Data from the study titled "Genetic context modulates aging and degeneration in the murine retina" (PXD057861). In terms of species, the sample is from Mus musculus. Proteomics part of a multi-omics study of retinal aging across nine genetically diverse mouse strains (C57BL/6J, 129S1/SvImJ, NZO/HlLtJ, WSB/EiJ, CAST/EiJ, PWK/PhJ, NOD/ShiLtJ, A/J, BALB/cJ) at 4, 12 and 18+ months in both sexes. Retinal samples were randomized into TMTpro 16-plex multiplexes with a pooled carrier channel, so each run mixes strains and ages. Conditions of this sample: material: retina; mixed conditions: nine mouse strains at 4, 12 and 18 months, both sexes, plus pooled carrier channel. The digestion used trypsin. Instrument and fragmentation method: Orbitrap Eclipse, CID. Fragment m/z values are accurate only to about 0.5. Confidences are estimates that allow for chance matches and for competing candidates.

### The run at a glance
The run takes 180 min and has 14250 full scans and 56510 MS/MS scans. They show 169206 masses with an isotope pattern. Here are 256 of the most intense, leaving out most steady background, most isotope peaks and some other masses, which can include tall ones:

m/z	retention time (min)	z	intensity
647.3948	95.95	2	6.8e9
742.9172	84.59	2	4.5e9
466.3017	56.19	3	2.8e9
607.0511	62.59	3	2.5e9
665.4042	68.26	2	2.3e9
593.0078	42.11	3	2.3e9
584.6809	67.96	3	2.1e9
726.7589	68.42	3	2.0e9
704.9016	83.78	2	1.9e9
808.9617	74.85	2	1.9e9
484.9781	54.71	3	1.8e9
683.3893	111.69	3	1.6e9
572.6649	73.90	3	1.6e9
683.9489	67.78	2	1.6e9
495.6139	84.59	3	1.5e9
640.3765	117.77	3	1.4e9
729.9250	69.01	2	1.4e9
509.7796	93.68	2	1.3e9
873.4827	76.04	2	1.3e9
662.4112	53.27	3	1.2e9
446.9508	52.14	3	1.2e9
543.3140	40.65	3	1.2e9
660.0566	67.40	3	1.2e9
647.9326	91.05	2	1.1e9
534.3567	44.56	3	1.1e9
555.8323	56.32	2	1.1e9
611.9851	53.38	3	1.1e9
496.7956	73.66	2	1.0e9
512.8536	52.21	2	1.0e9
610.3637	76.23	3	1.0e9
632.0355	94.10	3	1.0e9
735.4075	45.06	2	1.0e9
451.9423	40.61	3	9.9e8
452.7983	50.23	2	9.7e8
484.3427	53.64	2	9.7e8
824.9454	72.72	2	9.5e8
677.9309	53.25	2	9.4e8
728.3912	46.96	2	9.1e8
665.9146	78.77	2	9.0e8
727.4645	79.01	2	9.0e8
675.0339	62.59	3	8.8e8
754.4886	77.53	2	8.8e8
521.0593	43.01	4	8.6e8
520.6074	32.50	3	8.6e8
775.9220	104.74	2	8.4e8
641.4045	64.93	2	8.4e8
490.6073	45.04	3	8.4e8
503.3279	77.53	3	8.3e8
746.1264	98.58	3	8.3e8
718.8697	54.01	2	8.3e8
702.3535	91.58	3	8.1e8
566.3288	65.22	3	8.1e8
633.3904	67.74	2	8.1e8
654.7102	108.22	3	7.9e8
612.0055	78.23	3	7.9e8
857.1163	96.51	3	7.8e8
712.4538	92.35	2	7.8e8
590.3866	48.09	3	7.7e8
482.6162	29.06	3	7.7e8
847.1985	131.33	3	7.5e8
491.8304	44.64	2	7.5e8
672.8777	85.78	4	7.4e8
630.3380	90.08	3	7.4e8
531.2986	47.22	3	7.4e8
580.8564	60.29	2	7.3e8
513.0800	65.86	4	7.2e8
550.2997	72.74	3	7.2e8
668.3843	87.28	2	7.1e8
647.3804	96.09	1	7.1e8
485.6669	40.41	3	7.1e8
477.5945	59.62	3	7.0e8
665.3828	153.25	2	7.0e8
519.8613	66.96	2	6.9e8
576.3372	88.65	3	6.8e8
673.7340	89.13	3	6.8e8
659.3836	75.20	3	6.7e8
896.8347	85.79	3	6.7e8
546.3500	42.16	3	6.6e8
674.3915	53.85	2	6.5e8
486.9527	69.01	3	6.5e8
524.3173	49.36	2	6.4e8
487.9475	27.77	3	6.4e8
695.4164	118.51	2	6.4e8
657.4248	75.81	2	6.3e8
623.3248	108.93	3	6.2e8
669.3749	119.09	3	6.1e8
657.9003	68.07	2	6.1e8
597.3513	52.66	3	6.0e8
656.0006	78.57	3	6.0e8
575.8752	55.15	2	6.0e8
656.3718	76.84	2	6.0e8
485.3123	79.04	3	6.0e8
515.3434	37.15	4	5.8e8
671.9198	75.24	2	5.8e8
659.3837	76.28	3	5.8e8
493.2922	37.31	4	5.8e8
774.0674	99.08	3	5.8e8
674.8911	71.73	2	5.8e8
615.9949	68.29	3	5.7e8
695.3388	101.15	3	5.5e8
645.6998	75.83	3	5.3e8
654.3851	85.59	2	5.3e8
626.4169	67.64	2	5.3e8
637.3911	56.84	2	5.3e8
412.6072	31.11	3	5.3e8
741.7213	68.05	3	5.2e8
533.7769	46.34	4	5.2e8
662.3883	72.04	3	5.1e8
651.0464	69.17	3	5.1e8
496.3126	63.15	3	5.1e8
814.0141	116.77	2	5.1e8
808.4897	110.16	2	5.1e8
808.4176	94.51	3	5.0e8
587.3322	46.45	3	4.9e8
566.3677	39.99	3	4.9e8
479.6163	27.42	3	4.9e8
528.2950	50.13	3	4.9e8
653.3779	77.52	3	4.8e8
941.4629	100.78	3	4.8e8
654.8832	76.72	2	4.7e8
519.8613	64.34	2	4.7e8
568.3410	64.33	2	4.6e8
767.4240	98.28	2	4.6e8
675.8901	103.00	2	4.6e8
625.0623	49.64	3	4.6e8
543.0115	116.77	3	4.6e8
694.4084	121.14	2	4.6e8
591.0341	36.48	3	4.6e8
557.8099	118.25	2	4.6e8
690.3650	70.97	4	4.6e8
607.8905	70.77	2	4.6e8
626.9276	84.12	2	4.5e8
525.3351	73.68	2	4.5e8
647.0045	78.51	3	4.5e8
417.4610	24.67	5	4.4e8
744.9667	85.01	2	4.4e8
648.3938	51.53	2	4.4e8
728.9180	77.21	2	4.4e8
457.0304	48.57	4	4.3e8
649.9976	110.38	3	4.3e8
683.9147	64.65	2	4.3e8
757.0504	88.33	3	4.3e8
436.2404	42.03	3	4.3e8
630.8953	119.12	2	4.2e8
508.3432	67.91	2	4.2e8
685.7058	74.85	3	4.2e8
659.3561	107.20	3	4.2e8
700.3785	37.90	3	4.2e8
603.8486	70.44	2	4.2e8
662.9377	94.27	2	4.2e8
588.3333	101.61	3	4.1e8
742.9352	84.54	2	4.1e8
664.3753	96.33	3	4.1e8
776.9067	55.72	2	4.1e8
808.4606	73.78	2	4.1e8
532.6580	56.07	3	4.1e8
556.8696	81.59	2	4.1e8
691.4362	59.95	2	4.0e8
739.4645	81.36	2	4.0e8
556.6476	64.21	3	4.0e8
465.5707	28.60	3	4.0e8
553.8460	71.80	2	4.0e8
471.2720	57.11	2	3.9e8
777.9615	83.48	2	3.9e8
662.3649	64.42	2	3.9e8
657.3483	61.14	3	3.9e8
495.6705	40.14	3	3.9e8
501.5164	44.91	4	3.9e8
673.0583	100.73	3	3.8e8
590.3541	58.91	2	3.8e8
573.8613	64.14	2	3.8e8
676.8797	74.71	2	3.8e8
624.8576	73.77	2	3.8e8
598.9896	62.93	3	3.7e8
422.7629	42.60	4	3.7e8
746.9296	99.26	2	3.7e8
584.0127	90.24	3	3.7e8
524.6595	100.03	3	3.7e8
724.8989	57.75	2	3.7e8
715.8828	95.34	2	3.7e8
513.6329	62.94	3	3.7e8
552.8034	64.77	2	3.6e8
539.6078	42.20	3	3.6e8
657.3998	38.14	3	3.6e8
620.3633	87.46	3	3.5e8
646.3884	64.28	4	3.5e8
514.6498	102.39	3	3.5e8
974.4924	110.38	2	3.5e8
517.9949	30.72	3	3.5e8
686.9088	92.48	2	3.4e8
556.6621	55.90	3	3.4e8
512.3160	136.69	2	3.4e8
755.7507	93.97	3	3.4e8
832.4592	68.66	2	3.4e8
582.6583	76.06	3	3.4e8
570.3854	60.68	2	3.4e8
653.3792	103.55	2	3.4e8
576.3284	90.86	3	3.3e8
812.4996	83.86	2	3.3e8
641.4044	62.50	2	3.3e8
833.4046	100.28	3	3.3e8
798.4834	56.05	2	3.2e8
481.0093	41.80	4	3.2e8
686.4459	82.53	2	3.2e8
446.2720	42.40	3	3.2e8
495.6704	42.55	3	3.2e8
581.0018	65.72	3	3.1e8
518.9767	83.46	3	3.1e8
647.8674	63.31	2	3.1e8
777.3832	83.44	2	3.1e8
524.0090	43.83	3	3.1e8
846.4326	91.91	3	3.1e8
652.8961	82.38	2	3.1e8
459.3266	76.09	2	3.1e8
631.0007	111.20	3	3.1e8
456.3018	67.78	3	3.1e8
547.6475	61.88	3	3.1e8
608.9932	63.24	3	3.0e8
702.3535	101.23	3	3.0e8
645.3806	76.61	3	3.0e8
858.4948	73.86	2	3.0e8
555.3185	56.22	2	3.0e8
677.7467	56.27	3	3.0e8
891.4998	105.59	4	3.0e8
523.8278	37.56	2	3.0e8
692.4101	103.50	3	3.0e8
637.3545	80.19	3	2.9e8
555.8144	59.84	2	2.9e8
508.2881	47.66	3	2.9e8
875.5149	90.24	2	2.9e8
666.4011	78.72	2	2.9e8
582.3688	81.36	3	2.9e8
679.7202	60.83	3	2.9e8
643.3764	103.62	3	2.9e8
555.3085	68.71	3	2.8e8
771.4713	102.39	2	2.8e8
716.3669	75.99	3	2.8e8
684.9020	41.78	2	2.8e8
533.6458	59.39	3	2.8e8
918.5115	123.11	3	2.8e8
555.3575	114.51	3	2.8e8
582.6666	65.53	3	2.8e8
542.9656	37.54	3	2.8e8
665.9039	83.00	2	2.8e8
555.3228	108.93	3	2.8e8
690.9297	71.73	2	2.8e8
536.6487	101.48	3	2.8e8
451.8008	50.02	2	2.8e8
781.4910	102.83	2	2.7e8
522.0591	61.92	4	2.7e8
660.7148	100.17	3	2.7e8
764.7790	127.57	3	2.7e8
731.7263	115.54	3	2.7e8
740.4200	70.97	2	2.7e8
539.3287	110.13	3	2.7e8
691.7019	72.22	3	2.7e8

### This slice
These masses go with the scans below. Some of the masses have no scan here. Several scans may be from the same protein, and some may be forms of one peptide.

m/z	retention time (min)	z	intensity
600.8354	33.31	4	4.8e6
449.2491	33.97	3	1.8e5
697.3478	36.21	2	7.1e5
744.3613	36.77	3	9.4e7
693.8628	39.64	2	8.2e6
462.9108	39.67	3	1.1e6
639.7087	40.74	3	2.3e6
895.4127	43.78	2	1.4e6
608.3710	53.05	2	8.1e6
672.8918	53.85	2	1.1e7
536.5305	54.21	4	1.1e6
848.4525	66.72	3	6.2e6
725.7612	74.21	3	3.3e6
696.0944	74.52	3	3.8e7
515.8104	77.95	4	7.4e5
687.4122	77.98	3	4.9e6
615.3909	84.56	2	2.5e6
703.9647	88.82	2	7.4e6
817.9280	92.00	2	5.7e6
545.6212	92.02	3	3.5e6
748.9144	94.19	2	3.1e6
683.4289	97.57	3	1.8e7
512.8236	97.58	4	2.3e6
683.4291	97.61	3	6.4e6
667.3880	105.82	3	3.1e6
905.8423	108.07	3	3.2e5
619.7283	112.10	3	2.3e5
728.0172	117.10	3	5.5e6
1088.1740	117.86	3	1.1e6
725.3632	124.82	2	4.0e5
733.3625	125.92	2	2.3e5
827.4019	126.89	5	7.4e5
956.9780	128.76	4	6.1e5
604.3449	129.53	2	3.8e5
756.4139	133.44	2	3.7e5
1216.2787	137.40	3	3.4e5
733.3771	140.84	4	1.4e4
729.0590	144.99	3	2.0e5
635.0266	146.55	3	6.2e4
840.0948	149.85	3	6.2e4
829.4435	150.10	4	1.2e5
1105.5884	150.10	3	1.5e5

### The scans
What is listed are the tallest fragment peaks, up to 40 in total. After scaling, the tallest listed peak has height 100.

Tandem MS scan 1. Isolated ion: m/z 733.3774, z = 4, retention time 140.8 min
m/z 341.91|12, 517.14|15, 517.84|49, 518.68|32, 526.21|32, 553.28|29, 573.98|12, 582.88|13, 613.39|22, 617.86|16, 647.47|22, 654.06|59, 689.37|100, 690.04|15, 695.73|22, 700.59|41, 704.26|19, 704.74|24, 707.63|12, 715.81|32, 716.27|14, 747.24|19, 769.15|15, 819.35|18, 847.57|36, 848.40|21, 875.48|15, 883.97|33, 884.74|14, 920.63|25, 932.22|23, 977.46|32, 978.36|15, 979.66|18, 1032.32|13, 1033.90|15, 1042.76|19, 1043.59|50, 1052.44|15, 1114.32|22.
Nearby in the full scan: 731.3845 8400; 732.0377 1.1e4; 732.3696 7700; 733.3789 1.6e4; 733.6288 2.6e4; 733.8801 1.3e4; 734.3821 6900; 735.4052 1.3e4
First choice: [TMTpro]-ITNAFSIIETENSNNMFSPLDLR, 90%
Source protein: Zinc finger and BTB domain-containing protein 38 (Zbtb38, Q3LR78)
Fragment ions: 700.59 y6, 847.57 y7, 883.97 y15²⁺, 977.46 b15²⁺, 613.39 y5, 647.47 y11²⁺, 1114.32 y19²⁺, 848.40 y7 M+1, 1042.76 b16²⁺, 704.26 y12²⁺ or b4, 819.35 y14²⁺ or b12²⁺, 769.15 y13²⁺

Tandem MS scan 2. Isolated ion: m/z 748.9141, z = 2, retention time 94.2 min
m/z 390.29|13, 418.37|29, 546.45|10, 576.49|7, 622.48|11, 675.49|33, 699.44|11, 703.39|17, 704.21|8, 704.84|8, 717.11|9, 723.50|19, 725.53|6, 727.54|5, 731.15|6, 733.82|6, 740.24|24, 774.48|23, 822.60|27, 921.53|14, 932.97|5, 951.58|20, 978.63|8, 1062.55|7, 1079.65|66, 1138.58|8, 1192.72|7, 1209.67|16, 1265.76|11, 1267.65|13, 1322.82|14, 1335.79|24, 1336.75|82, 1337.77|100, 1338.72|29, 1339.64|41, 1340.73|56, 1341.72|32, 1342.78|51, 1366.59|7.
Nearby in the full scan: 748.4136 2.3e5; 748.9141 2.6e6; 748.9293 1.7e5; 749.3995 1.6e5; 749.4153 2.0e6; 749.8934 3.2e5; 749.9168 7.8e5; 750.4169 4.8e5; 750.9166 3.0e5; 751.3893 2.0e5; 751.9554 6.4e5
First choice: [TMTpro]-LQEVFGC[Carbamidomethyl]AIR, 99%
Source protein: Arginine--tRNA ligase, cytoplasmic (Rars1, Q9D0I9)
Fragment ions: 1079.65 y9, 675.49 b3, 418.37 b1, 822.60 y7, 740.24 prec-H2O²⁺, 774.48 b4, 951.58 y8, 723.50 y6, 1209.67 b8, 1322.82 b9, 921.53 b5, 390.29 a1, 546.45 b2, 1138.58 b7, 978.63 b6, 1192.72 b8-NH3, 1062.55 y9-NH3, 576.49 y5

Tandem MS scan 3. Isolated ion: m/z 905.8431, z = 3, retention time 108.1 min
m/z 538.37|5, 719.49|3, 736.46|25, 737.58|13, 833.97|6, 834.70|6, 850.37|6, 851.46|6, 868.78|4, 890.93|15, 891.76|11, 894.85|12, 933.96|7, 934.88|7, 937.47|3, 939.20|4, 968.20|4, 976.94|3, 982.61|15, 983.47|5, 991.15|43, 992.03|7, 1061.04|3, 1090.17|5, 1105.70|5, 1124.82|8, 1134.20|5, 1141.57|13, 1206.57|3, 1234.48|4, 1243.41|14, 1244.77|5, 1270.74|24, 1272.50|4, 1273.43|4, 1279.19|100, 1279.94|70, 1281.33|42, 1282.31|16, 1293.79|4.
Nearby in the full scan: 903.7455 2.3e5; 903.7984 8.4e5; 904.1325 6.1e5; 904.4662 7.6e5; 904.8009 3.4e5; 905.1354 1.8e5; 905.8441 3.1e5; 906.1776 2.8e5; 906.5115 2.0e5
First choice: [TMTpro]-MAAFNERPIIFALSNPTSK[TMTpro], 80% or another sequence or form, 20%
Source protein: NADP-dependent malic enzyme (Me1, P06801), if the peptide is right
Fragment ions: 736.46 y4, 737.58 y4 M+1, 850.37 y5, 538.37 y2, 939.20 y14²⁺, 937.47 y6, 719.49 y4-NH3

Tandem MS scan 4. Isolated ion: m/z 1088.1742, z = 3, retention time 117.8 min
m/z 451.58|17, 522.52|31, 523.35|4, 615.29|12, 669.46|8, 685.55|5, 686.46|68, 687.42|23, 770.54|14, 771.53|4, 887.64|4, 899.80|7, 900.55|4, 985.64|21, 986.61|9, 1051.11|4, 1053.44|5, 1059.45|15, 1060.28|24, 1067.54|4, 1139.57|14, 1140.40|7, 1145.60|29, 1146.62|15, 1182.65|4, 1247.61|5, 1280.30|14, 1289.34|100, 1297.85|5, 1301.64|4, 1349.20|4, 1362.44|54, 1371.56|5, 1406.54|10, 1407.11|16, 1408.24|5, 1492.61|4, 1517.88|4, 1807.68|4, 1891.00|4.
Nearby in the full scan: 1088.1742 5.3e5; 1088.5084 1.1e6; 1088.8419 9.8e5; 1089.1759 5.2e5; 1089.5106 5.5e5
First choice: unassigned

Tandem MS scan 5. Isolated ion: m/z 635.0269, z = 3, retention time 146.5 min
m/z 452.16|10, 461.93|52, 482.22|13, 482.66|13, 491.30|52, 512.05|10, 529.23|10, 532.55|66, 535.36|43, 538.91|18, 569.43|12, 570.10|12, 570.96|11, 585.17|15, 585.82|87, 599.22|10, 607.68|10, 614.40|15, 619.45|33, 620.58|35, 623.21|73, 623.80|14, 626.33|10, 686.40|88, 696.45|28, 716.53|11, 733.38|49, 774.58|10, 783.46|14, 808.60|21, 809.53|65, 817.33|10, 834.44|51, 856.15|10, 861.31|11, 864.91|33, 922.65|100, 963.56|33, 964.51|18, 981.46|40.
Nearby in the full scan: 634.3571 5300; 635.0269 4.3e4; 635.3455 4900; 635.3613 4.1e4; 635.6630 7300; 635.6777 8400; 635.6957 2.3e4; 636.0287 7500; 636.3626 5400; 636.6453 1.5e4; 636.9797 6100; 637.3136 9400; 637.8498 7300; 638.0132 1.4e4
First choice: [TMTpro]-LYDLLFTNSPFLR, 99%
Source protein: Protein Aster-B (Gramd1b, Q80TI0)
Fragment ions: 922.65 b5, 686.40 b9²⁺, 585.82 b7²⁺, 532.55 y4, 809.53 b4, 491.30 y8²⁺, 834.44 y7, 733.38 y6, 535.36 b6²⁺, 981.46 y8, 619.45 y5, 864.91 b12²⁺, 696.45 b3, 808.60 b11²⁺, 856.15 b12-H2O²⁺

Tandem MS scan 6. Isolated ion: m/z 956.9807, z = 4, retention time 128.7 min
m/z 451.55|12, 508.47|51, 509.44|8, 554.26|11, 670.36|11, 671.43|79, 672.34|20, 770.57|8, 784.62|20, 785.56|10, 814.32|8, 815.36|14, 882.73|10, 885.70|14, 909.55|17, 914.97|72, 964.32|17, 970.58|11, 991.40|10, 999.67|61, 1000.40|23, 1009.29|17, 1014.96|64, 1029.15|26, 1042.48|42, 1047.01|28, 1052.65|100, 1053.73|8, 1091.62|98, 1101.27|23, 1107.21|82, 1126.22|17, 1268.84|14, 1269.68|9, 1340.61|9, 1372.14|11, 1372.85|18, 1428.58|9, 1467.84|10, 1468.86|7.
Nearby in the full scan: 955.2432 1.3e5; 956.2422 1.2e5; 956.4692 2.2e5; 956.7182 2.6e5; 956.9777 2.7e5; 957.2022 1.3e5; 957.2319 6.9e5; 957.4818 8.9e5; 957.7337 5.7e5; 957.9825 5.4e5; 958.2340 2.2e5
First choice: [TMTpro]-MGGNYGASLLAQC[Carbamidomethyl]EAVENGC[Carbamidomethyl]QQVLWLYGK[TMTpro], 90%
Source protein: Branched-chain-amino-acid aminotransferase, cytosolic (Bcat1, P24288)
Fragment ions: 671.43 y3, 999.67 y14²⁺, 508.47 y2, 1042.48 b8, 784.62 y4, 672.34 y3 M+1, 964.32 b16²⁺, 885.70 y12²⁺, 1268.84 b10, 451.55 y1, 970.58 y5, 785.56 y4 M+1, 1467.84 b12, 1428.58 b24²⁺, 1269.68 b10 M+1, 509.44 y2 M+1, 1468.86 b12 M+1

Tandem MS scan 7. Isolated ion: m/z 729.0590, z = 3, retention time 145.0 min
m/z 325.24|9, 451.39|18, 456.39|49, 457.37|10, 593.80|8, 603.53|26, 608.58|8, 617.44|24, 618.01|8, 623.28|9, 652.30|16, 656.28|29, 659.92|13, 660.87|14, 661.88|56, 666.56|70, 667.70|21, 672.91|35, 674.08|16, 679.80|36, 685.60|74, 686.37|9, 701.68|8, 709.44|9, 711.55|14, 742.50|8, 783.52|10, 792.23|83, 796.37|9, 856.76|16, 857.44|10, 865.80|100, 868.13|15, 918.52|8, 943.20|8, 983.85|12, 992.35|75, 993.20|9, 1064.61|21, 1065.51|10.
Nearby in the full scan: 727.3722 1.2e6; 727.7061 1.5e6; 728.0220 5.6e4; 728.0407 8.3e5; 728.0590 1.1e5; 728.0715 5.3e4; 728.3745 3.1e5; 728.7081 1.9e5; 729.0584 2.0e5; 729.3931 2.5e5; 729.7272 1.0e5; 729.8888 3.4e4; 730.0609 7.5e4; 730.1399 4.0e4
First choice: [TMTpro]-TLFPGQGNNSYVFPGVAL, 60% or another sequence or form, 40%
Source protein: NADP-dependent malic enzyme (Me1, P06801), if the peptide is right
Fragment ions: 865.80 b13²⁺ or y8, 792.23 b12²⁺, 992.35 b16²⁺, 666.56 b3, 456.39 y5, 603.53 y6, 617.44 b9²⁺, 667.70 b3 M+1, 856.76 b13-H2O²⁺, 660.87 b10²⁺, 457.37 y5 M+1, 742.50 b11²⁺, 608.58 b9-H2O²⁺

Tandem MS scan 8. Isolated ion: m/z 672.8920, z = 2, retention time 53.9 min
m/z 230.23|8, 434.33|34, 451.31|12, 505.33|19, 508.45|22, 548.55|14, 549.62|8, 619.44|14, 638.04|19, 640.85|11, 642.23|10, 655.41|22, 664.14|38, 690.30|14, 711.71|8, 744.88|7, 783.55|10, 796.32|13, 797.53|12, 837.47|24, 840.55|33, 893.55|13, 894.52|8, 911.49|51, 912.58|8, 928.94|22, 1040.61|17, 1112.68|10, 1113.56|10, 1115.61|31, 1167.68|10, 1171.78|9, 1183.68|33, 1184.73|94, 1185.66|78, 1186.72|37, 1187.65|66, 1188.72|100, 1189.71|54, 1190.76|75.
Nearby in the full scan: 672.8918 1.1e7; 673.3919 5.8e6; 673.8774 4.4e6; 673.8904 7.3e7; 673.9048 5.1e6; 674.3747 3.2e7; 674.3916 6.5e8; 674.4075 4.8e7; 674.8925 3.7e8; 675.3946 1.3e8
First choice: [TMTpro]-EAGGAFGK[TMTpro], 99%
Source protein: ATPase inhibitor, mitochondrial (Atp5if1, O35143)
Fragment ions: 911.49 y7, 664.14 prec-H2O²⁺, 434.33 b1, 840.55 y6, 837.47 b6, 655.41 y3, 508.45 y2, 505.33 b2, 690.30 b5, 619.44 b4, 893.55 y7-H2O, 451.31 y1, 783.55 y5, 912.58 y7 M+1

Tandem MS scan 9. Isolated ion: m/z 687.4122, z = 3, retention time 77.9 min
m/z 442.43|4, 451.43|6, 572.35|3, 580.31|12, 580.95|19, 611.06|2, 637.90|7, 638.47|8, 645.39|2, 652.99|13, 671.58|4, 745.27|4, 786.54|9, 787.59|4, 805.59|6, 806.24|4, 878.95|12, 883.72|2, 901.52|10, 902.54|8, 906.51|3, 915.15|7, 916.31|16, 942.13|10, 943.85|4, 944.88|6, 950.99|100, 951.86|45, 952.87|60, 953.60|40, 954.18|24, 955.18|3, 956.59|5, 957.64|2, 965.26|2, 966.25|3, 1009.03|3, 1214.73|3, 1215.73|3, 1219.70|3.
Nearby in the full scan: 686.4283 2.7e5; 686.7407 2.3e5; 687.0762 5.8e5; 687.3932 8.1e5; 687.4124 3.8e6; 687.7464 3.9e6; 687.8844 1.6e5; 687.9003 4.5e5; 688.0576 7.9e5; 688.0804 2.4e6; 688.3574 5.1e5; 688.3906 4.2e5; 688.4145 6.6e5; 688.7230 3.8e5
First choice: [TMTpro]-PGLVDDFEK[TMTpro]K[TMTpro], 85% or another sequence or form, 15%
Source protein: ATP synthase peripheral stalk subunit d, mitochondrial (Atp5pd, Q9DCX2)
Fragment ions: 580.31 b8-H2O²⁺ or y4²⁺, 901.52 b6, 786.54 b5, 637.90 y5²⁺, 805.59 b9²⁺, 671.58 b4, 787.59 b5 M+1, 745.27 y7²⁺, 572.35 b3, 883.72 y2

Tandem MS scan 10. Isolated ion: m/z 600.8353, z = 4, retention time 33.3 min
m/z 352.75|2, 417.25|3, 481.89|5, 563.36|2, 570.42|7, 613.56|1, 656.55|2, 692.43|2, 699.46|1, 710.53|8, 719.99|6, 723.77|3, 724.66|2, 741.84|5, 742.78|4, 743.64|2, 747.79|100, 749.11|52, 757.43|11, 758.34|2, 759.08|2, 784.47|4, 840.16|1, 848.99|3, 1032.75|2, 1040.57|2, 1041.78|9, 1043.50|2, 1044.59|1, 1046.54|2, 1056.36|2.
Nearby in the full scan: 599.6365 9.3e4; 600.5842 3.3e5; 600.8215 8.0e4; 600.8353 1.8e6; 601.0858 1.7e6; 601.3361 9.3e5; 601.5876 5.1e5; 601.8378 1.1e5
First choice: [TMTpro]-EEEGQK[TMTpro]EEEK[TMTpro]PR, 99%
Source protein: PC4 and SFRS1-interacting protein (Psip1, Q99JF8)
Fragment ions: 749.11 b4, 710.53 b10³⁺, 570.42 y9³⁺, 719.99 b7²⁺, 481.89 y5²⁺, 784.47 b8²⁺, 848.99 b9²⁺, 417.25 y4²⁺, 692.43 b3, 656.55 y11³⁺

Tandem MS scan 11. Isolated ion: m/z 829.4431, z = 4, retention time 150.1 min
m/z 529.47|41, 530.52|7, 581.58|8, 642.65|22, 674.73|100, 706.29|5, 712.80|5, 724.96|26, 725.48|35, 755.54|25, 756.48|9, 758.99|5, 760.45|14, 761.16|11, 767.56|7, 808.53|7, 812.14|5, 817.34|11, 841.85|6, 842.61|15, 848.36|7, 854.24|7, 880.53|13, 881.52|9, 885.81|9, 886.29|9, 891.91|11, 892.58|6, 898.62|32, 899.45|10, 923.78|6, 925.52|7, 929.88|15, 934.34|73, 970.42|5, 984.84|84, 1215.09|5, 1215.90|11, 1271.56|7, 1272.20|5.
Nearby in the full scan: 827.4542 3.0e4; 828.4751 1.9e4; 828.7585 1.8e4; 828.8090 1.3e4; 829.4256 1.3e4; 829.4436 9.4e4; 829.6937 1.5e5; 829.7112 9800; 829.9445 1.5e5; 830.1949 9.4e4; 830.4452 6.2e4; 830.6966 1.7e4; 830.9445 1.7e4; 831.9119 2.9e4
First choice: [TMTpro]-LYWINEDGEEELATPPLDGIILPGVTR, 90%
Source protein: Branched-chain-amino-acid aminotransferase, cytosolic (Bcat1, P24288)
Fragment ions: 674.73 y13²⁺, 984.84 b14²⁺, 934.34 b13²⁺, 529.47 y5, 898.62 b12²⁺, 724.96 y14²⁺, 755.54 y7, 642.65 y6, 760.45 y15²⁺, 880.53 b4, 817.34 y16²⁺, 756.48 y7 M+1, 581.58 b2, 530.52 y5 M+1, 767.56 b3

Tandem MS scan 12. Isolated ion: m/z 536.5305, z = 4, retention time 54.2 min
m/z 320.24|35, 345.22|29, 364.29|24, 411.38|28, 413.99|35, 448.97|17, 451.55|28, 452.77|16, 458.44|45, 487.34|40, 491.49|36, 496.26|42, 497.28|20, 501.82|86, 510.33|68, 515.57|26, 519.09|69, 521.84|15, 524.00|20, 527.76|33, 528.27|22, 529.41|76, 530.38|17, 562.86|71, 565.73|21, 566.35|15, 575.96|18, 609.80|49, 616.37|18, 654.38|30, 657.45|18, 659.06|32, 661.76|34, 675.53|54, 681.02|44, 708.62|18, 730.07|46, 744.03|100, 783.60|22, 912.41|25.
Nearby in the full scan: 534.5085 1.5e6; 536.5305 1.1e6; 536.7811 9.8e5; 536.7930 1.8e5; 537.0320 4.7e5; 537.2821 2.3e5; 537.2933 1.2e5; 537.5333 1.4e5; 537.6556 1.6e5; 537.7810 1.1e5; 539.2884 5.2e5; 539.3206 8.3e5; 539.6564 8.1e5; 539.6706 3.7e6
First choice: [TMTpro]-WYEETHAQHQALGIR, 99%
Source protein: Microtubule-associated protein 1S (Map1s, Q8C052)
Fragment ions: 744.03 b9²⁺, 529.41 y5, 562.86 b11³⁺, 675.53 b8²⁺, 458.44 y4, 681.02 y12²⁺, 654.38 b2, 345.22 y3, 411.38 y11³⁺, 912.41 b4, 783.60 b3, 565.73 y10²⁺, 575.96 b6²⁺, 657.45 y6, 616.37 y11²⁺, 530.38 y5 M+1

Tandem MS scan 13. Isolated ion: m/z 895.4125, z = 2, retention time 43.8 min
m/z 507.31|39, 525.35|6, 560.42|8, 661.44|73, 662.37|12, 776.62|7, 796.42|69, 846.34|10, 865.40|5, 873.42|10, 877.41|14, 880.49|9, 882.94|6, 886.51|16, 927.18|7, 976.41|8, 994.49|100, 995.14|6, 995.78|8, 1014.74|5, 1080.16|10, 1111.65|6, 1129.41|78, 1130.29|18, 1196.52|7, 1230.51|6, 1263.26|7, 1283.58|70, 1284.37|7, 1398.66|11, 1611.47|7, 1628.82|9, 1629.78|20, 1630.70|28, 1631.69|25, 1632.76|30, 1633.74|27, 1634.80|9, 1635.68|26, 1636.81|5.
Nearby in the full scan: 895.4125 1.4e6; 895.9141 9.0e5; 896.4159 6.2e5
First choice: [TMTpro]-SDSSDSMDTGAGSIR, 99%
Source protein: ATPase inhibitor, mitochondrial (Atp5if1, O35143)
Fragment ions: 994.49 y10, 1129.41 b8, 661.44 y7, 1283.58 y13, 796.42 b5, 507.31 b2, 1130.29 b8 M+1, 886.51 prec-H2O²⁺, 662.37 y7 M+1, 1398.66 y14, 976.41 y10-H2O, 560.42 y6, 776.62 y8, 1196.52 y12, 1230.51 b9, 1111.65 b8-H2O, 865.40 b6-H2O

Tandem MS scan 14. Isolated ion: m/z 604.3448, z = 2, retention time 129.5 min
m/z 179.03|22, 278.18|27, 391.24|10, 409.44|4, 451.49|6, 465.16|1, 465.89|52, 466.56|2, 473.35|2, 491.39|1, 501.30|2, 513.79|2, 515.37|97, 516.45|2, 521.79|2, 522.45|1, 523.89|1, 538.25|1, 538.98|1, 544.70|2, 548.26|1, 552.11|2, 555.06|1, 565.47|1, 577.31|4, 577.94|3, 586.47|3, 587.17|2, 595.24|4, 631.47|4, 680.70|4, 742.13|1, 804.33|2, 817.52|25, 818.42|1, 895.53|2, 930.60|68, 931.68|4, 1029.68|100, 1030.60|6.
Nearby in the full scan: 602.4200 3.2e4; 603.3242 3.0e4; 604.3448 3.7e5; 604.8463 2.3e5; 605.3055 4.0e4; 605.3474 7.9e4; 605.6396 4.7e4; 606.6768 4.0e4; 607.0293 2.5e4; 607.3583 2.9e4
First choice: [TMTpro]-VNLWLVC[Carbamidomethyl], 99%
Source protein: Unconventional myosin-VI (Myo6, Q64331)
Fragment ions: 1029.68 b6, 930.60 b5, 278.18 y2, 817.52 b4, 179.03 y1, 391.24 y3, 1030.60 b6 M+1, 631.47 b3, 931.68 b5 M+1, 595.24 prec-H2O²⁺, 577.31 y4, 804.33 y6, 818.42 b4 M+1

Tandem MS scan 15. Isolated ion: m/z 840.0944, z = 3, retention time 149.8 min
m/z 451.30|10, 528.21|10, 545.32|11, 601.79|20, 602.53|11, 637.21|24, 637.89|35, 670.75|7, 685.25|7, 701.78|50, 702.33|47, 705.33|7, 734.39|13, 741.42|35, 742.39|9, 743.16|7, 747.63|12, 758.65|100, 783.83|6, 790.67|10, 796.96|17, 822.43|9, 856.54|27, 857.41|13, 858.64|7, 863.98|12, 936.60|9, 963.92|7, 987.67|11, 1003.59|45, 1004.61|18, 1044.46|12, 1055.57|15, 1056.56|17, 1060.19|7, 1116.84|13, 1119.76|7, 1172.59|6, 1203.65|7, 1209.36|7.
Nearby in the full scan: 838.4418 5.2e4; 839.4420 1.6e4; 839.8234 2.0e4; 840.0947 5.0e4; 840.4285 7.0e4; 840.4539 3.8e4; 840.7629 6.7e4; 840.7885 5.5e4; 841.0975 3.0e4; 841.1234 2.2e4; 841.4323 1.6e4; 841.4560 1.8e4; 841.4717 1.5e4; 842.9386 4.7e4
First choice: [TMTpro]-EETYEVFAELFDPVIQER, 90%
Source protein: Creatine kinase U-type, mitochondrial (Ckmt1, P30275)
Fragment ions: 758.65 b10²⁺, 701.78 b9²⁺, 1003.59 y8, 741.42 y6, 856.54 y7, 1004.61 y8 M+1, 1055.57 b6, 857.41 y7 M+1, 1044.46 b15²⁺, 545.32 y4, 987.67 b14²⁺, 742.39 y6 M+1, 1172.59 b17²⁺

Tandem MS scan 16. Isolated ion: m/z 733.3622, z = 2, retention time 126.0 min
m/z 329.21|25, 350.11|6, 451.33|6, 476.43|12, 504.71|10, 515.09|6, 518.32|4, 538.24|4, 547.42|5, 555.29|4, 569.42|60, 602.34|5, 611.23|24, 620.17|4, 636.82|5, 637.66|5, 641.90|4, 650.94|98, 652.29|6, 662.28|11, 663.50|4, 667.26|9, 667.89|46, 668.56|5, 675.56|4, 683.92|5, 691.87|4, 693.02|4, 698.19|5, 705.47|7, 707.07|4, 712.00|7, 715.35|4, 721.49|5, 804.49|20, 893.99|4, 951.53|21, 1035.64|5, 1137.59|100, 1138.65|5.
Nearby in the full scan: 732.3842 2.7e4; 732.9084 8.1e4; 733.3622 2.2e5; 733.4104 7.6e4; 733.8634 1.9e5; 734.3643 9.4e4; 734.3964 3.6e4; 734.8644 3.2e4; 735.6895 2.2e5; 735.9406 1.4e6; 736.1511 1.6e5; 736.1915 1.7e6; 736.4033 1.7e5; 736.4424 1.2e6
First choice: [TMTpro]-LEQEFGEYF, 99%
Source protein: Disks large homolog 2 (Dlg2, Q91XM9) (or a close relative)
Fragment ions: 1137.59 b7, 329.21 y2, 951.53 b5, 804.49 b4, 662.28 y5, 1138.65 b7 M+1, 547.42 b2, 675.56 b3

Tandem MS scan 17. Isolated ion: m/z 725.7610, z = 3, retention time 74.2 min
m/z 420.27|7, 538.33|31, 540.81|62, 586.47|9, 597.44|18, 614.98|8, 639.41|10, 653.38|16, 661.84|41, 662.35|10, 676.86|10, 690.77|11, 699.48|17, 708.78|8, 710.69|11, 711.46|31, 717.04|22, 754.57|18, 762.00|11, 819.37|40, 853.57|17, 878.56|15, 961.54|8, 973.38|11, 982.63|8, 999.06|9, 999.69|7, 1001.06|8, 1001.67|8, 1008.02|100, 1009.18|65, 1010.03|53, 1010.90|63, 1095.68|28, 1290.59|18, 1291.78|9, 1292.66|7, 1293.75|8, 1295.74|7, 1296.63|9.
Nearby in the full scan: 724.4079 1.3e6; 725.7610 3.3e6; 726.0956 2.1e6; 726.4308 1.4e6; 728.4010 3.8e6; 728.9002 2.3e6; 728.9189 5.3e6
First choice: [TMTpro]-DK[TMTpro]LDLEVTDSK[TMTpro], 99%
Source protein: General vesicular transport factor p115 (Uso1, Q9Z1Z0)
Fragment ions: 540.81 b4²⁺, 661.84 b6²⁺, 819.37 b9²⁺, 711.46 b7²⁺, 538.33 y2, 1095.68 y7, 754.57 y4, 853.57 y5, 653.38 y3, 878.56 y10²⁺, 762.00 b8²⁺, 586.47 y10³⁺, 982.63 y6, 420.27 b1

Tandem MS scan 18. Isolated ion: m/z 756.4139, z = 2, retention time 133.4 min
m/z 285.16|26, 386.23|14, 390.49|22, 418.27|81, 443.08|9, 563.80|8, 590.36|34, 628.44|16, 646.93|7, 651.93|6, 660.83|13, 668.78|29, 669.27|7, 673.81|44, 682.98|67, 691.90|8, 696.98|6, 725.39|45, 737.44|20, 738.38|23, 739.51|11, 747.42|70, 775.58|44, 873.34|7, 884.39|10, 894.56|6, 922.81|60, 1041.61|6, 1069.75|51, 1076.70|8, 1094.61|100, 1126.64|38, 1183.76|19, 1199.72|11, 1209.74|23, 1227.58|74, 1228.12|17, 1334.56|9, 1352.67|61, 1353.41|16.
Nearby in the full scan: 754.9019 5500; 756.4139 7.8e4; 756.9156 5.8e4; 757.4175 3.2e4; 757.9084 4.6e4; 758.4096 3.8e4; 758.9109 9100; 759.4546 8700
First choice: [TMTpro]-LPIFFFGTHE, 99%
Source protein: PC4 and SFRS1-interacting protein (Psip1, Q99JF8)
Fragment ions: 1094.61 y9, 418.27 b1, 747.42 prec-H2O²⁺, 682.98 b9²⁺, 922.81 b5, 1069.75 b6, 775.58 b4, 1126.64 b7, 590.36 y5, 285.16 y2, 1209.74 b8-H2O, 390.49 a1, 737.44 y6, 628.44 b3, 386.23 y3, 884.39 y7, 443.08 y7²⁺ or y4, 1041.61 a6, 894.56 a5

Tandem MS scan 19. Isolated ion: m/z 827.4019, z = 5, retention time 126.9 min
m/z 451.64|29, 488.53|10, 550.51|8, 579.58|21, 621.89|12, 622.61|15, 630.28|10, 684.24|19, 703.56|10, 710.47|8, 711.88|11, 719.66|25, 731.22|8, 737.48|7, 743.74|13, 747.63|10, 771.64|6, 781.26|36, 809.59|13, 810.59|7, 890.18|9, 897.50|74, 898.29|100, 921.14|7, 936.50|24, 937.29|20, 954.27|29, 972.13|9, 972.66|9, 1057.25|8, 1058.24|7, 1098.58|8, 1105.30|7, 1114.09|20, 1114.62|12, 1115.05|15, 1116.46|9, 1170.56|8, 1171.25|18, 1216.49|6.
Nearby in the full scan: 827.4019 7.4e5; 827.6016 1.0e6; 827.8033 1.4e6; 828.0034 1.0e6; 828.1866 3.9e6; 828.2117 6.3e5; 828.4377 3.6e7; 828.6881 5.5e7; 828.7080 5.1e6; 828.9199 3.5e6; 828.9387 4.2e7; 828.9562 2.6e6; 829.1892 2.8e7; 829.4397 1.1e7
First choice: [TMTpro]-EEFVSSQMYSTNYDQILPDC[Carbamidomethyl]YPWPAEVQK[TMTpro], 90%
Source protein: NADP-dependent malic enzyme (Me1, P06801)
Fragment ions: 897.50 y12²⁺, 954.27 y13²⁺, 451.64 y1, 579.58 y2, 1114.09 b16²⁺, 809.59 b4, 711.88 y9²⁺, 488.53 y6²⁺, 630.28 y8²⁺, 1170.56 b17²⁺, 710.47 b3, 1105.30 b16-H2O²⁺, 810.59 b4 M+1

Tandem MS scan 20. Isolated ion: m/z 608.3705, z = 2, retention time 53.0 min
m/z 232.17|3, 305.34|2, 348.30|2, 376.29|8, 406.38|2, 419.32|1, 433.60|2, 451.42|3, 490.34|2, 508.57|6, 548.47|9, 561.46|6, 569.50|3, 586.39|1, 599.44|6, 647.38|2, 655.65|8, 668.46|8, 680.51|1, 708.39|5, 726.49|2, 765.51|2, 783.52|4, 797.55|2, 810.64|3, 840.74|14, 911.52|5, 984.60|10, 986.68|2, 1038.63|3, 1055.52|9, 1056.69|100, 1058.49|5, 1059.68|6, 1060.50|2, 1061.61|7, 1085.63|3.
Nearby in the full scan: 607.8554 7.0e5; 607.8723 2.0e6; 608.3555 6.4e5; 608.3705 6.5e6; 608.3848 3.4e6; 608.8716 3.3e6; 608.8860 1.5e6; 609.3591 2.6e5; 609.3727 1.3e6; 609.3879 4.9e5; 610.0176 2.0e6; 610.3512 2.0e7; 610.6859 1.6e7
Compared with scan 8, this peptide measures about 129.04 Da lighter. The peaks in common include scan 8's y1, y2, y3, y5 and y6. Moved by the same mass: scan 8's b2 to 376.29 (b1 here), b4 to 490.34 (b3 here), b5 to 561.46 (b4 here), b6 to 708.39 (b5 here).
First choice: [TMTpro]-AGGAFGK[TMTpro], 99%
Source protein: ATPase inhibitor, mitochondrial (Atp5if1, O35143)
Fragment ions: 840.74 y6, 376.29 b1, 655.65 y3, 508.57 y2, 599.44 prec-H2O²⁺, 561.46 b4, 708.39 b5, 783.52 y5, 451.42 y1, 765.51 b6, 490.34 b3

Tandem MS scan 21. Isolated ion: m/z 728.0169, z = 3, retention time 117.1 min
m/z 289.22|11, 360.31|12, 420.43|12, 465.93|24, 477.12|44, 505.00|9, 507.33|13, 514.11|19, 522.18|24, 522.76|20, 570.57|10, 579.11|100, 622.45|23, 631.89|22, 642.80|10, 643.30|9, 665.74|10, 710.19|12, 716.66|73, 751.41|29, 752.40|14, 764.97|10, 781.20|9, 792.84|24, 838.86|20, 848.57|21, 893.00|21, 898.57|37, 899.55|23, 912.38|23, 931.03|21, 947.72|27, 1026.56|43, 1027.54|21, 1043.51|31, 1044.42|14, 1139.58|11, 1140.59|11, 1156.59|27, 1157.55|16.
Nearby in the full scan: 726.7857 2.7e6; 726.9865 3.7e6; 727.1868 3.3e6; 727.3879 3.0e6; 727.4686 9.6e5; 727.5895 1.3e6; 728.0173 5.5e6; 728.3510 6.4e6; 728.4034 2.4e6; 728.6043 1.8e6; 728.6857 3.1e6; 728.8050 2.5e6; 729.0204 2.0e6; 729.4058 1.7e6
First choice: [TMTpro]-YGMNC[Carbamidomethyl]LIQFEDFANR, 99%
Source protein: NADP-dependent malic enzyme (Me1, P06801)
Fragment ions: 579.11 b7²⁺, 716.66 b9²⁺, 1026.56 y8, 898.57 y7, 1043.51 b6, 751.41 y6, 1156.59 b7, 947.72 b13²⁺, 899.55 y7 M+1, 622.45 y5, 912.38 b5-H2O or b12²⁺, 1027.54 y8 M+1, 838.86 b11²⁺, 514.11 y8²⁺, 1157.55 b7 M+1, 1044.42 b6 M+1, 507.33 y4, 360.31 y3, 1139.58 y9, 289.22 y2, 642.80 b8²⁺, 570.57 y9²⁺, 505.00 y8-H2O²⁺, 781.20 b10²⁺

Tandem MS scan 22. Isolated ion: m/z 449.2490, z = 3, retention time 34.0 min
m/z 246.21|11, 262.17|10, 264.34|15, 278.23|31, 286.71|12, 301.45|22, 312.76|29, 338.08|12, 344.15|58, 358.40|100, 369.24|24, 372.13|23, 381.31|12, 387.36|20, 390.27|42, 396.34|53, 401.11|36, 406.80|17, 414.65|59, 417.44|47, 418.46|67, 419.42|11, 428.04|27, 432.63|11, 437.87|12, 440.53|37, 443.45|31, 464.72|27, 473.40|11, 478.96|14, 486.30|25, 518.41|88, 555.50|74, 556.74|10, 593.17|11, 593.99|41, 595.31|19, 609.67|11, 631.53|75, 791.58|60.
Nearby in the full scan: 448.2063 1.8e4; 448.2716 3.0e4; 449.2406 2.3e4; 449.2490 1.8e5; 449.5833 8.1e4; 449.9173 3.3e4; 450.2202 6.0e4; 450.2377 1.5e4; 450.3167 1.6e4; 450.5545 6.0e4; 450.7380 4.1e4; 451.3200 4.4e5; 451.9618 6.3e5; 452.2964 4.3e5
First choice: [TMTpro]-LHC[Carbamidomethyl]LQQSR, 99%
Source protein: Tectonic-like complex member MKS1 (Mks1, Q5SW45)
Fragment ions: 358.40 b3²⁺, 518.41 y4, 631.53 y5, 555.50 b2, 418.46 b1, 791.58 y6, 396.34 y6²⁺, 390.27 y3, 443.45 prec-H2O³⁺, 278.23 b2²⁺, 464.72 y7²⁺, 387.36 y6-H2O²⁺, 478.96 b5²⁺, 419.42 b1 M+1, 262.17 y2

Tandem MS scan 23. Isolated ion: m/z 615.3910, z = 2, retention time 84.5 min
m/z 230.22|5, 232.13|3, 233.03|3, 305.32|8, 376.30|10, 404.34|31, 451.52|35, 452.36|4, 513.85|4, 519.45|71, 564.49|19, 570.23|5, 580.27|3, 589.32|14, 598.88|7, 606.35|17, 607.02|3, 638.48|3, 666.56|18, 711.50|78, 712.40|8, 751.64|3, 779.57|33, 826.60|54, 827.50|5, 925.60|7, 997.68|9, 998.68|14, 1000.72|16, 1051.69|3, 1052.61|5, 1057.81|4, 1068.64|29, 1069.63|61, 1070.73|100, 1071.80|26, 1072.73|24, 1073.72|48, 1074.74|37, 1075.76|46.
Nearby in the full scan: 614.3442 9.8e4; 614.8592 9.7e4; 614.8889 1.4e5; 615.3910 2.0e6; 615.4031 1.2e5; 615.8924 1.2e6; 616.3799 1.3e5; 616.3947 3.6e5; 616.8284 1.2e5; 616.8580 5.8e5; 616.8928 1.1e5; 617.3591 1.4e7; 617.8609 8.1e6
First choice: none found

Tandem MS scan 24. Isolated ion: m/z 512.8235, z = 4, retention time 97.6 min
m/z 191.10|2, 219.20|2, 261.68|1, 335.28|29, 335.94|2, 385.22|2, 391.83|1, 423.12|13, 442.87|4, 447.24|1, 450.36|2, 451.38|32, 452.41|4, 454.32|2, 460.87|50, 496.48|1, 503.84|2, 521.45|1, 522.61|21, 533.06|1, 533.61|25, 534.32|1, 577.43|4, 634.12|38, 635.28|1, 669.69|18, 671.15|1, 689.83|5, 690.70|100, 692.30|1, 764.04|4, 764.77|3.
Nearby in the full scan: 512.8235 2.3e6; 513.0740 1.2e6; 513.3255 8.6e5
First choice: [TMTpro]-FK[TMTpro]PGDLIFAK[TMTpro], 99%
Source protein: PC4 and SFRS1-interacting protein (Psip1, Q99JF8)
Fragment ions: 690.70 b7²⁺, 634.12 b6²⁺, 451.38 y1, 335.28 y3²⁺, 522.61 y2, 669.69 y3, 442.87 b2²⁺, 764.04 b8²⁺, 577.43 b5²⁺

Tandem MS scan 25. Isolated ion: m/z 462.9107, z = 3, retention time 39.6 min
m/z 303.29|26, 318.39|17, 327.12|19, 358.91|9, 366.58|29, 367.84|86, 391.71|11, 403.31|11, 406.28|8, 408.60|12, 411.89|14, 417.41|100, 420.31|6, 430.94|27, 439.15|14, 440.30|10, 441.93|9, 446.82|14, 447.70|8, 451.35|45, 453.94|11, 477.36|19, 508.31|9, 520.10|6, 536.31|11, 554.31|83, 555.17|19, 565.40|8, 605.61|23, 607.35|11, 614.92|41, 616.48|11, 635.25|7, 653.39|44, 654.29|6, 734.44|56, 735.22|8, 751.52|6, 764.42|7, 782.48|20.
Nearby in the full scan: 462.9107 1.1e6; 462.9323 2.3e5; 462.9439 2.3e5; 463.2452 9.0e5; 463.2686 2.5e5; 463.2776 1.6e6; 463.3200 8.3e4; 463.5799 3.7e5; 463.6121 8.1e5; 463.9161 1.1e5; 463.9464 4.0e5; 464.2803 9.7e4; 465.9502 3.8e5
First choice: [TMTpro]-TAQEVDTYR, 99%
Source protein: Probable ATP-dependent RNA helicase DDX5 (Ddx5, Q61656)
Fragment ions: 417.41 b5²⁺, 367.84 b4²⁺, 554.31 y4, 734.44 b4, 653.39 y5, 782.48 y6, 477.36 b2, 555.17 y4 M+1, 327.12 y5²⁺, 318.39 y5-H2O²⁺, 439.15 y3, 536.31 y4-H2O, 391.71 y6²⁺, 358.91 b4-H2O²⁺, 406.28 b1, 764.42 y6-H2O, 654.29 y5 M+1

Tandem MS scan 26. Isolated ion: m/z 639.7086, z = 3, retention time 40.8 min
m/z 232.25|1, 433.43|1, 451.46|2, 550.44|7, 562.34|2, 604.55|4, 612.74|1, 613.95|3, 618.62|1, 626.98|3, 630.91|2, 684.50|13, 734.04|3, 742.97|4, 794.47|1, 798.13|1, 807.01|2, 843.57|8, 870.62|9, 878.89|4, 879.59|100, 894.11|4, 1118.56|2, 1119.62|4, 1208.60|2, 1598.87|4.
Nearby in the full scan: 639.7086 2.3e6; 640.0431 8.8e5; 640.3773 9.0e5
First choice: [TMTpro]-QEEK[TMTpro]EDVK[TMTpro], 99%
Source protein: ATP synthase peripheral stalk subunit d, mitochondrial (Atp5pd, Q9DCX2)
Fragment ions: 684.50 b6²⁺, 550.44 y2, 742.97 y7²⁺, 613.95 y5²⁺, 626.98 b5²⁺, 451.46 y1, 794.47 y4

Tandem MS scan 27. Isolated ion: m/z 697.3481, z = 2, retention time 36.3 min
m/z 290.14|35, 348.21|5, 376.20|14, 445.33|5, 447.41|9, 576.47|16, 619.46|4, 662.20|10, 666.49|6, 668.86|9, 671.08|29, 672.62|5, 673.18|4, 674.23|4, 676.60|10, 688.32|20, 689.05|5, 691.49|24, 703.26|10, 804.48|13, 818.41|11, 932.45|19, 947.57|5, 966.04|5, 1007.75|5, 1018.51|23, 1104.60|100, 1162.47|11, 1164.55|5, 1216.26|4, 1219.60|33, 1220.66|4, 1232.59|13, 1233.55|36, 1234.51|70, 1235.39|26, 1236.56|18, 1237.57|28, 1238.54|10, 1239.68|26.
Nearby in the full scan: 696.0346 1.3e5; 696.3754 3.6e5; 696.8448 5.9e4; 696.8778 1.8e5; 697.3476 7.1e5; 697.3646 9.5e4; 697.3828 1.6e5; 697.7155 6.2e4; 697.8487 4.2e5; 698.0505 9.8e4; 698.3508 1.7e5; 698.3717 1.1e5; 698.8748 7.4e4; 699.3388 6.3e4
First choice: [TMTpro]-AAEDIQGDDR, 99%
Source protein: Platelet-activating factor acetylhydrolase IB subunit alpha2 (Pafah1b2, Q61206)
Fragment ions: 1104.60 b8, 290.14 y2, 1219.60 b9, 691.49 b4, 1018.51 y9, 688.32 prec-H2O²⁺, 932.45 b6, 576.47 b3, 376.20 b1, 804.48 b5, 818.41 y7, 703.26 y6, 447.41 b2, 348.21 a1, 445.33 y4-NH3, 947.57 y8, 1220.66 b9 M+1

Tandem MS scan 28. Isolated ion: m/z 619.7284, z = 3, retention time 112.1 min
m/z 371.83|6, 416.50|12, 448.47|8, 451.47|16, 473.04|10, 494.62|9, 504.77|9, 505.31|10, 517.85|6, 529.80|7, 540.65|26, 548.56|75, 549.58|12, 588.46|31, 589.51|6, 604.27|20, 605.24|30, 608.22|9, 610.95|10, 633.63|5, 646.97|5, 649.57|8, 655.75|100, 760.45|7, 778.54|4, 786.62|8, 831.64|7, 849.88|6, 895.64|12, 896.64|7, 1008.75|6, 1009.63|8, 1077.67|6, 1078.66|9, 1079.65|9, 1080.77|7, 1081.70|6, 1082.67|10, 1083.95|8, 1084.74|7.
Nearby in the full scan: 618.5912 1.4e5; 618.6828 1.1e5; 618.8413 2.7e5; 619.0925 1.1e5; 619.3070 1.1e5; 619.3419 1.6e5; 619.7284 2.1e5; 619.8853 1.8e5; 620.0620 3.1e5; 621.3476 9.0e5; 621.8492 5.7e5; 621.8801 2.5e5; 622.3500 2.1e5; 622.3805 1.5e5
First choice: [TMTpro]-GIIPPILAETPK[TMTpro], 99%
Source protein: Mitochondrial 2-oxodicarboxylate carrier (Slc25a21, Q8BZ09)
Fragment ions: 655.75 b10²⁺, 548.56 y2, 588.46 b3, 605.24 b9²⁺, 540.65 b8²⁺, 451.47 y1, 549.58 y2 M+1, 895.64 b6, 505.31 b7²⁺, 473.04 y6-H2O²⁺, 649.57 y3, 448.47 b6²⁺, 896.64 b6 M+1, 760.45 y4-H2O, 831.64 y5-H2O, 589.51 b3 M+1, 1008.75 b7, 778.54 y4

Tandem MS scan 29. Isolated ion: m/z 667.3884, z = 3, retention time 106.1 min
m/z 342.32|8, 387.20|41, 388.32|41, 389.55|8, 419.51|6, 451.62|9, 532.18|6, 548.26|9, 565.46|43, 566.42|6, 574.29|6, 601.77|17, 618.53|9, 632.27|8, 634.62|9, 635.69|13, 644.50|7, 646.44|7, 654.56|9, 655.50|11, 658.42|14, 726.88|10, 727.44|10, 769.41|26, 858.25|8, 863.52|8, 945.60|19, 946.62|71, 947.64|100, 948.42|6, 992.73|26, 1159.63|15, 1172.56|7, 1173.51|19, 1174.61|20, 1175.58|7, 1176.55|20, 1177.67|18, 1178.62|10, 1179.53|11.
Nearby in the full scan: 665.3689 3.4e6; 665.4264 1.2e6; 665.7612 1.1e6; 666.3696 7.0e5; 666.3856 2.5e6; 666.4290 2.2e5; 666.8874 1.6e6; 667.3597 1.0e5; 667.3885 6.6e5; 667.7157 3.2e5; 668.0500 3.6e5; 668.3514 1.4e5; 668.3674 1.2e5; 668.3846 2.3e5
First choice: unidentified

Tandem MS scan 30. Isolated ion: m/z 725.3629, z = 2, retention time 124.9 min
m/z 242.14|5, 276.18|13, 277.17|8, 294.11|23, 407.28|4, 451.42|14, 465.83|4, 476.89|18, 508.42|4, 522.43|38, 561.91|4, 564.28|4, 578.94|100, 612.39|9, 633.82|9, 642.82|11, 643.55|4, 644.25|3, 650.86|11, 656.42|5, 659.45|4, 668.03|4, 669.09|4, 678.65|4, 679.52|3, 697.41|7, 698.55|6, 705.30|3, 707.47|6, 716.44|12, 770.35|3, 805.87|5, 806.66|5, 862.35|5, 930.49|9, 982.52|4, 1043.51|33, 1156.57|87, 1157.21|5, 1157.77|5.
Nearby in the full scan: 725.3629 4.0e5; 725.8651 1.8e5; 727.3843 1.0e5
Relative to scan 21, the neutral mass is about 732.32 Da lighter. Shared peaks include scan 21's b6 and b7. Shifted by that mass: scan 21's y8 to 294.11 (y2 here), y9 to 407.28 (y3 here).
First choice: [TMTpro]-YGMNC[Carbamidomethyl]LIQF, 99%
Source protein: NADP-dependent malic enzyme (Me1, P06801)
Fragment ions: 1156.57 b7, 1043.51 b6, 294.11 y2, 276.18 y2-H2O, 716.44 prec-H2O²⁺, 930.49 b5, 656.42 b3, 982.52 y8, 407.28 y3, 770.35 b4

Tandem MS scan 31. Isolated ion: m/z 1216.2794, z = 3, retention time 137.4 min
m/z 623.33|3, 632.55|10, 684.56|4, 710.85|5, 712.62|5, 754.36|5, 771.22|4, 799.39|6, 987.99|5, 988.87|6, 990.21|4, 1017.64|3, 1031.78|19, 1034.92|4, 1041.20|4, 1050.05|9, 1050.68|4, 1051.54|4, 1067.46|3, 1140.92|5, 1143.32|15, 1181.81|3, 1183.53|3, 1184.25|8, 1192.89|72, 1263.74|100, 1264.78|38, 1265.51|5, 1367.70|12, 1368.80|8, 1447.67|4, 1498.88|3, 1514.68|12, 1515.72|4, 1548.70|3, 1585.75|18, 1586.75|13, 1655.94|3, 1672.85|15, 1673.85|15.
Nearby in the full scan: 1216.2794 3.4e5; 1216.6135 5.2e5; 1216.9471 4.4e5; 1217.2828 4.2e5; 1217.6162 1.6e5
First choice: [TMTpro]-WNSNDFIDAFASPTEVEGVPDPTVMATK[TMTpro], 90%
Source protein: Membrane-associated phosphatidylinositol transfer protein 1 (Pitpnm1, O35954)
Fragment ions: 1263.74 y9, 1192.89 b19²⁺, 1264.78 y9 M+1, 1031.78 y17²⁺, 1585.75 b11, 1672.85 b12, 1143.32 b18²⁺, 1673.85 b12 M+1, 1586.75 b11 M+1, 1367.70 b9, 1514.68 b10, 632.55 y9²⁺, 1050.05 b16²⁺, 1368.80 b9 M+1, 754.36 y4, 987.99 y16²⁺, 1041.20 b16-H2O²⁺, 1515.72 b10 M+1, 623.33 y3

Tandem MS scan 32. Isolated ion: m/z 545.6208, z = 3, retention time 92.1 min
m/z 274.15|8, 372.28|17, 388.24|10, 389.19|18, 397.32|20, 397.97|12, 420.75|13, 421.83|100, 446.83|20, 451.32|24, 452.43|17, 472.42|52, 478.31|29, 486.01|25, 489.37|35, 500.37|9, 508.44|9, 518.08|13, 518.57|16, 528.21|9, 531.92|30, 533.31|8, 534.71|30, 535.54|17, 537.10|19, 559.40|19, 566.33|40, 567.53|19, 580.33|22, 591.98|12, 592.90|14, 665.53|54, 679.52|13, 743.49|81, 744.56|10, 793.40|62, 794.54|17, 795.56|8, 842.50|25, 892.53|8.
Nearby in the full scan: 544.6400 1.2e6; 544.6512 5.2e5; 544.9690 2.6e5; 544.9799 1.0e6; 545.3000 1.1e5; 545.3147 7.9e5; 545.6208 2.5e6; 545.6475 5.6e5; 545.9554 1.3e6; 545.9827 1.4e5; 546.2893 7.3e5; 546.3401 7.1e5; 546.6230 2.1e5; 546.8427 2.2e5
First choice: [TMTpro]-GFAYVQFEDVR, 99%
Source protein: Serine/arginine-rich splicing factor 10 (Srsf10, Q9R0U0)
Fragment ions: 421.83 b5²⁺, 743.49 b4, 793.40 y6, 665.53 y5, 486.01 b6²⁺, 842.50 b5, 580.33 b3, 446.83 y7²⁺, 397.32 y6²⁺, 559.40 b7²⁺, 389.19 y3, 794.54 y6 M+1, 372.28 y3-NH3 or b4²⁺, 744.56 b4 M+1, 500.37 y4-H2O, 528.21 y8²⁺, 274.15 y2, 892.53 y7

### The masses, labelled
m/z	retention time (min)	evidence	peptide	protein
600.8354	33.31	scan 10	[TMTpro]-EEEGQK[TMTpro]EEEK[TMTpro]PR	Psip1
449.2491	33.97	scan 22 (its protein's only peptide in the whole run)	[TMTpro]-LHC[Carbamidomethyl]LQQSR	Mks1 (rests on one peptide)
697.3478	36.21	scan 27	[TMTpro]-AAEDIQGDDR	Pafah1b2
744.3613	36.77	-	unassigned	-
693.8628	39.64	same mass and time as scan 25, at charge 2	[TMTpro]-TAQEVDTYR	Ddx5
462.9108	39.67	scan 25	[TMTpro]-TAQEVDTYR	Ddx5
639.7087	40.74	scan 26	[TMTpro]-QEEK[TMTpro]EDVK[TMTpro]	Atp5pd
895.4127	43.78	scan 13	[TMTpro]-SDSSDSMDTGAGSIR	Atp5if1
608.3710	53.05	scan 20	[TMTpro]-AGGAFGK[TMTpro]	Atp5if1
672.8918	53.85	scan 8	[TMTpro]-EAGGAFGK[TMTpro]	Atp5if1
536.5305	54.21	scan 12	[TMTpro]-WYEETHAQHQALGIR	Map1s
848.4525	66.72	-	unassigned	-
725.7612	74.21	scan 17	[TMTpro]-DK[TMTpro]LDLEVTDSK[TMTpro]	Uso1
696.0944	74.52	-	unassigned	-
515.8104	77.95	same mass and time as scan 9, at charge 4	[TMTpro]-PGLVDDFEK[TMTpro]K[TMTpro]	Atp5pd
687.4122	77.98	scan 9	[TMTpro]-PGLVDDFEK[TMTpro]K[TMTpro]	Atp5pd
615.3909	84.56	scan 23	unassigned	-
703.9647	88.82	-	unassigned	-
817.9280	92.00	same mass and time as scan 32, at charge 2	[TMTpro]-GFAYVQFEDVR	Srsf10
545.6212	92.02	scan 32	[TMTpro]-GFAYVQFEDVR	Srsf10
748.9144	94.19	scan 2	[TMTpro]-LQEVFGC[Carbamidomethyl]AIR	Rars1
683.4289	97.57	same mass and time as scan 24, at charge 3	[TMTpro]-FK[TMTpro]PGDLIFAK[TMTpro]	Psip1
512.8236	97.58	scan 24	[TMTpro]-FK[TMTpro]PGDLIFAK[TMTpro]	Psip1
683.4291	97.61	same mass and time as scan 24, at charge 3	[TMTpro]-FK[TMTpro]PGDLIFAK[TMTpro]	Psip1
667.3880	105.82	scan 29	unassigned	-
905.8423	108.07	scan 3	[TMTpro]-MAAFNERPIIFALSNPTSK[TMTpro] (uncertain)	Me1, if the peptide is right
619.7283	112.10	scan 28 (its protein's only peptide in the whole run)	[TMTpro]-GIIPPILAETPK[TMTpro]	Slc25a21 (rests on one peptide)
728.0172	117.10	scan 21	[TMTpro]-YGMNC[Carbamidomethyl]LIQFEDFANR	Me1
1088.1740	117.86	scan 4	unassigned	-
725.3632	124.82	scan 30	[TMTpro]-YGMNC[Carbamidomethyl]LIQF	Me1
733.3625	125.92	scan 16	[TMTpro]-LEQEFGEYF	Dlg2 (or a close relative)
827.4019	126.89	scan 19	[TMTpro]-EEFVSSQMYSTNYDQILPDC[Carbamidomethyl]YPWPAEVQK[TMTpro]	Me1
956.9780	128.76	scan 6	[TMTpro]-MGGNYGASLLAQC[Carbamidomethyl]EAVENGC[Carbamidomethyl]QQVLWLYGK[TMTpro]	Bcat1
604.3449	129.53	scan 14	[TMTpro]-VNLWLVC[Carbamidomethyl]	Myo6
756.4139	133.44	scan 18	[TMTpro]-LPIFFFGTHE	Psip1
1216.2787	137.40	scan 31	[TMTpro]-WNSNDFIDAFASPTEVEGVPDPTVMATK[TMTpro]	Pitpnm1
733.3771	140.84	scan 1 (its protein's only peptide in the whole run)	[TMTpro]-ITNAFSIIETENSNNMFSPLDLR	Zbtb38 (rests on one peptide)
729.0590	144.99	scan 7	[TMTpro]-TLFPGQGNNSYVFPGVAL (uncertain)	Me1, if the peptide is right
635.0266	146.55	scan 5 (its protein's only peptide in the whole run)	[TMTpro]-LYDLLFTNSPFLR	Gramd1b (rests on one peptide)
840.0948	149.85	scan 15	[TMTpro]-EETYEVFAELFDPVIQER	Ckmt1
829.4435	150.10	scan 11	[TMTpro]-LYWINEDGEEELATPPLDGIILPGVTR	Bcat1
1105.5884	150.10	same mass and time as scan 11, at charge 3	[TMTpro]-LYWINEDGEEELATPPLDGIILPGVTR	Bcat1

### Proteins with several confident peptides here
- Scans 6 and 11: 2 peptides of Branched-chain-amino-acid aminotransferase, cytosolic (Bcat1, P24288). These scans cover residues 223-251 and 265-291 of its 386 residues.
- Scans 8, 13 and 20: 3 peptides of ATPase inhibitor, mitochondrial (Atp5if1, O35143). These scans cover residues 27-49 of its 106 residues.
- Scans 9 and 26: 2 peptides of ATP synthase peripheral stalk subunit d, mitochondrial (Atp5pd, Q9DCX2). These scans cover residues 64-73 and 92-99 of its 161 residues.
- Scans 10, 18 and 24: 3 peptides of PC4 and SFRS1-interacting protein (Psip1, Q99JF8). These scans cover residues 5-14, 40-49 and 233-244 of its 528 residues.
- Scans 19, 21 and 30: 3 peptides of NADP-dependent malic enzyme (Me1, P06801). These scans cover residues 236-250 and 537-565 of its 572 residues. Scans 3 and 7 may belong here too.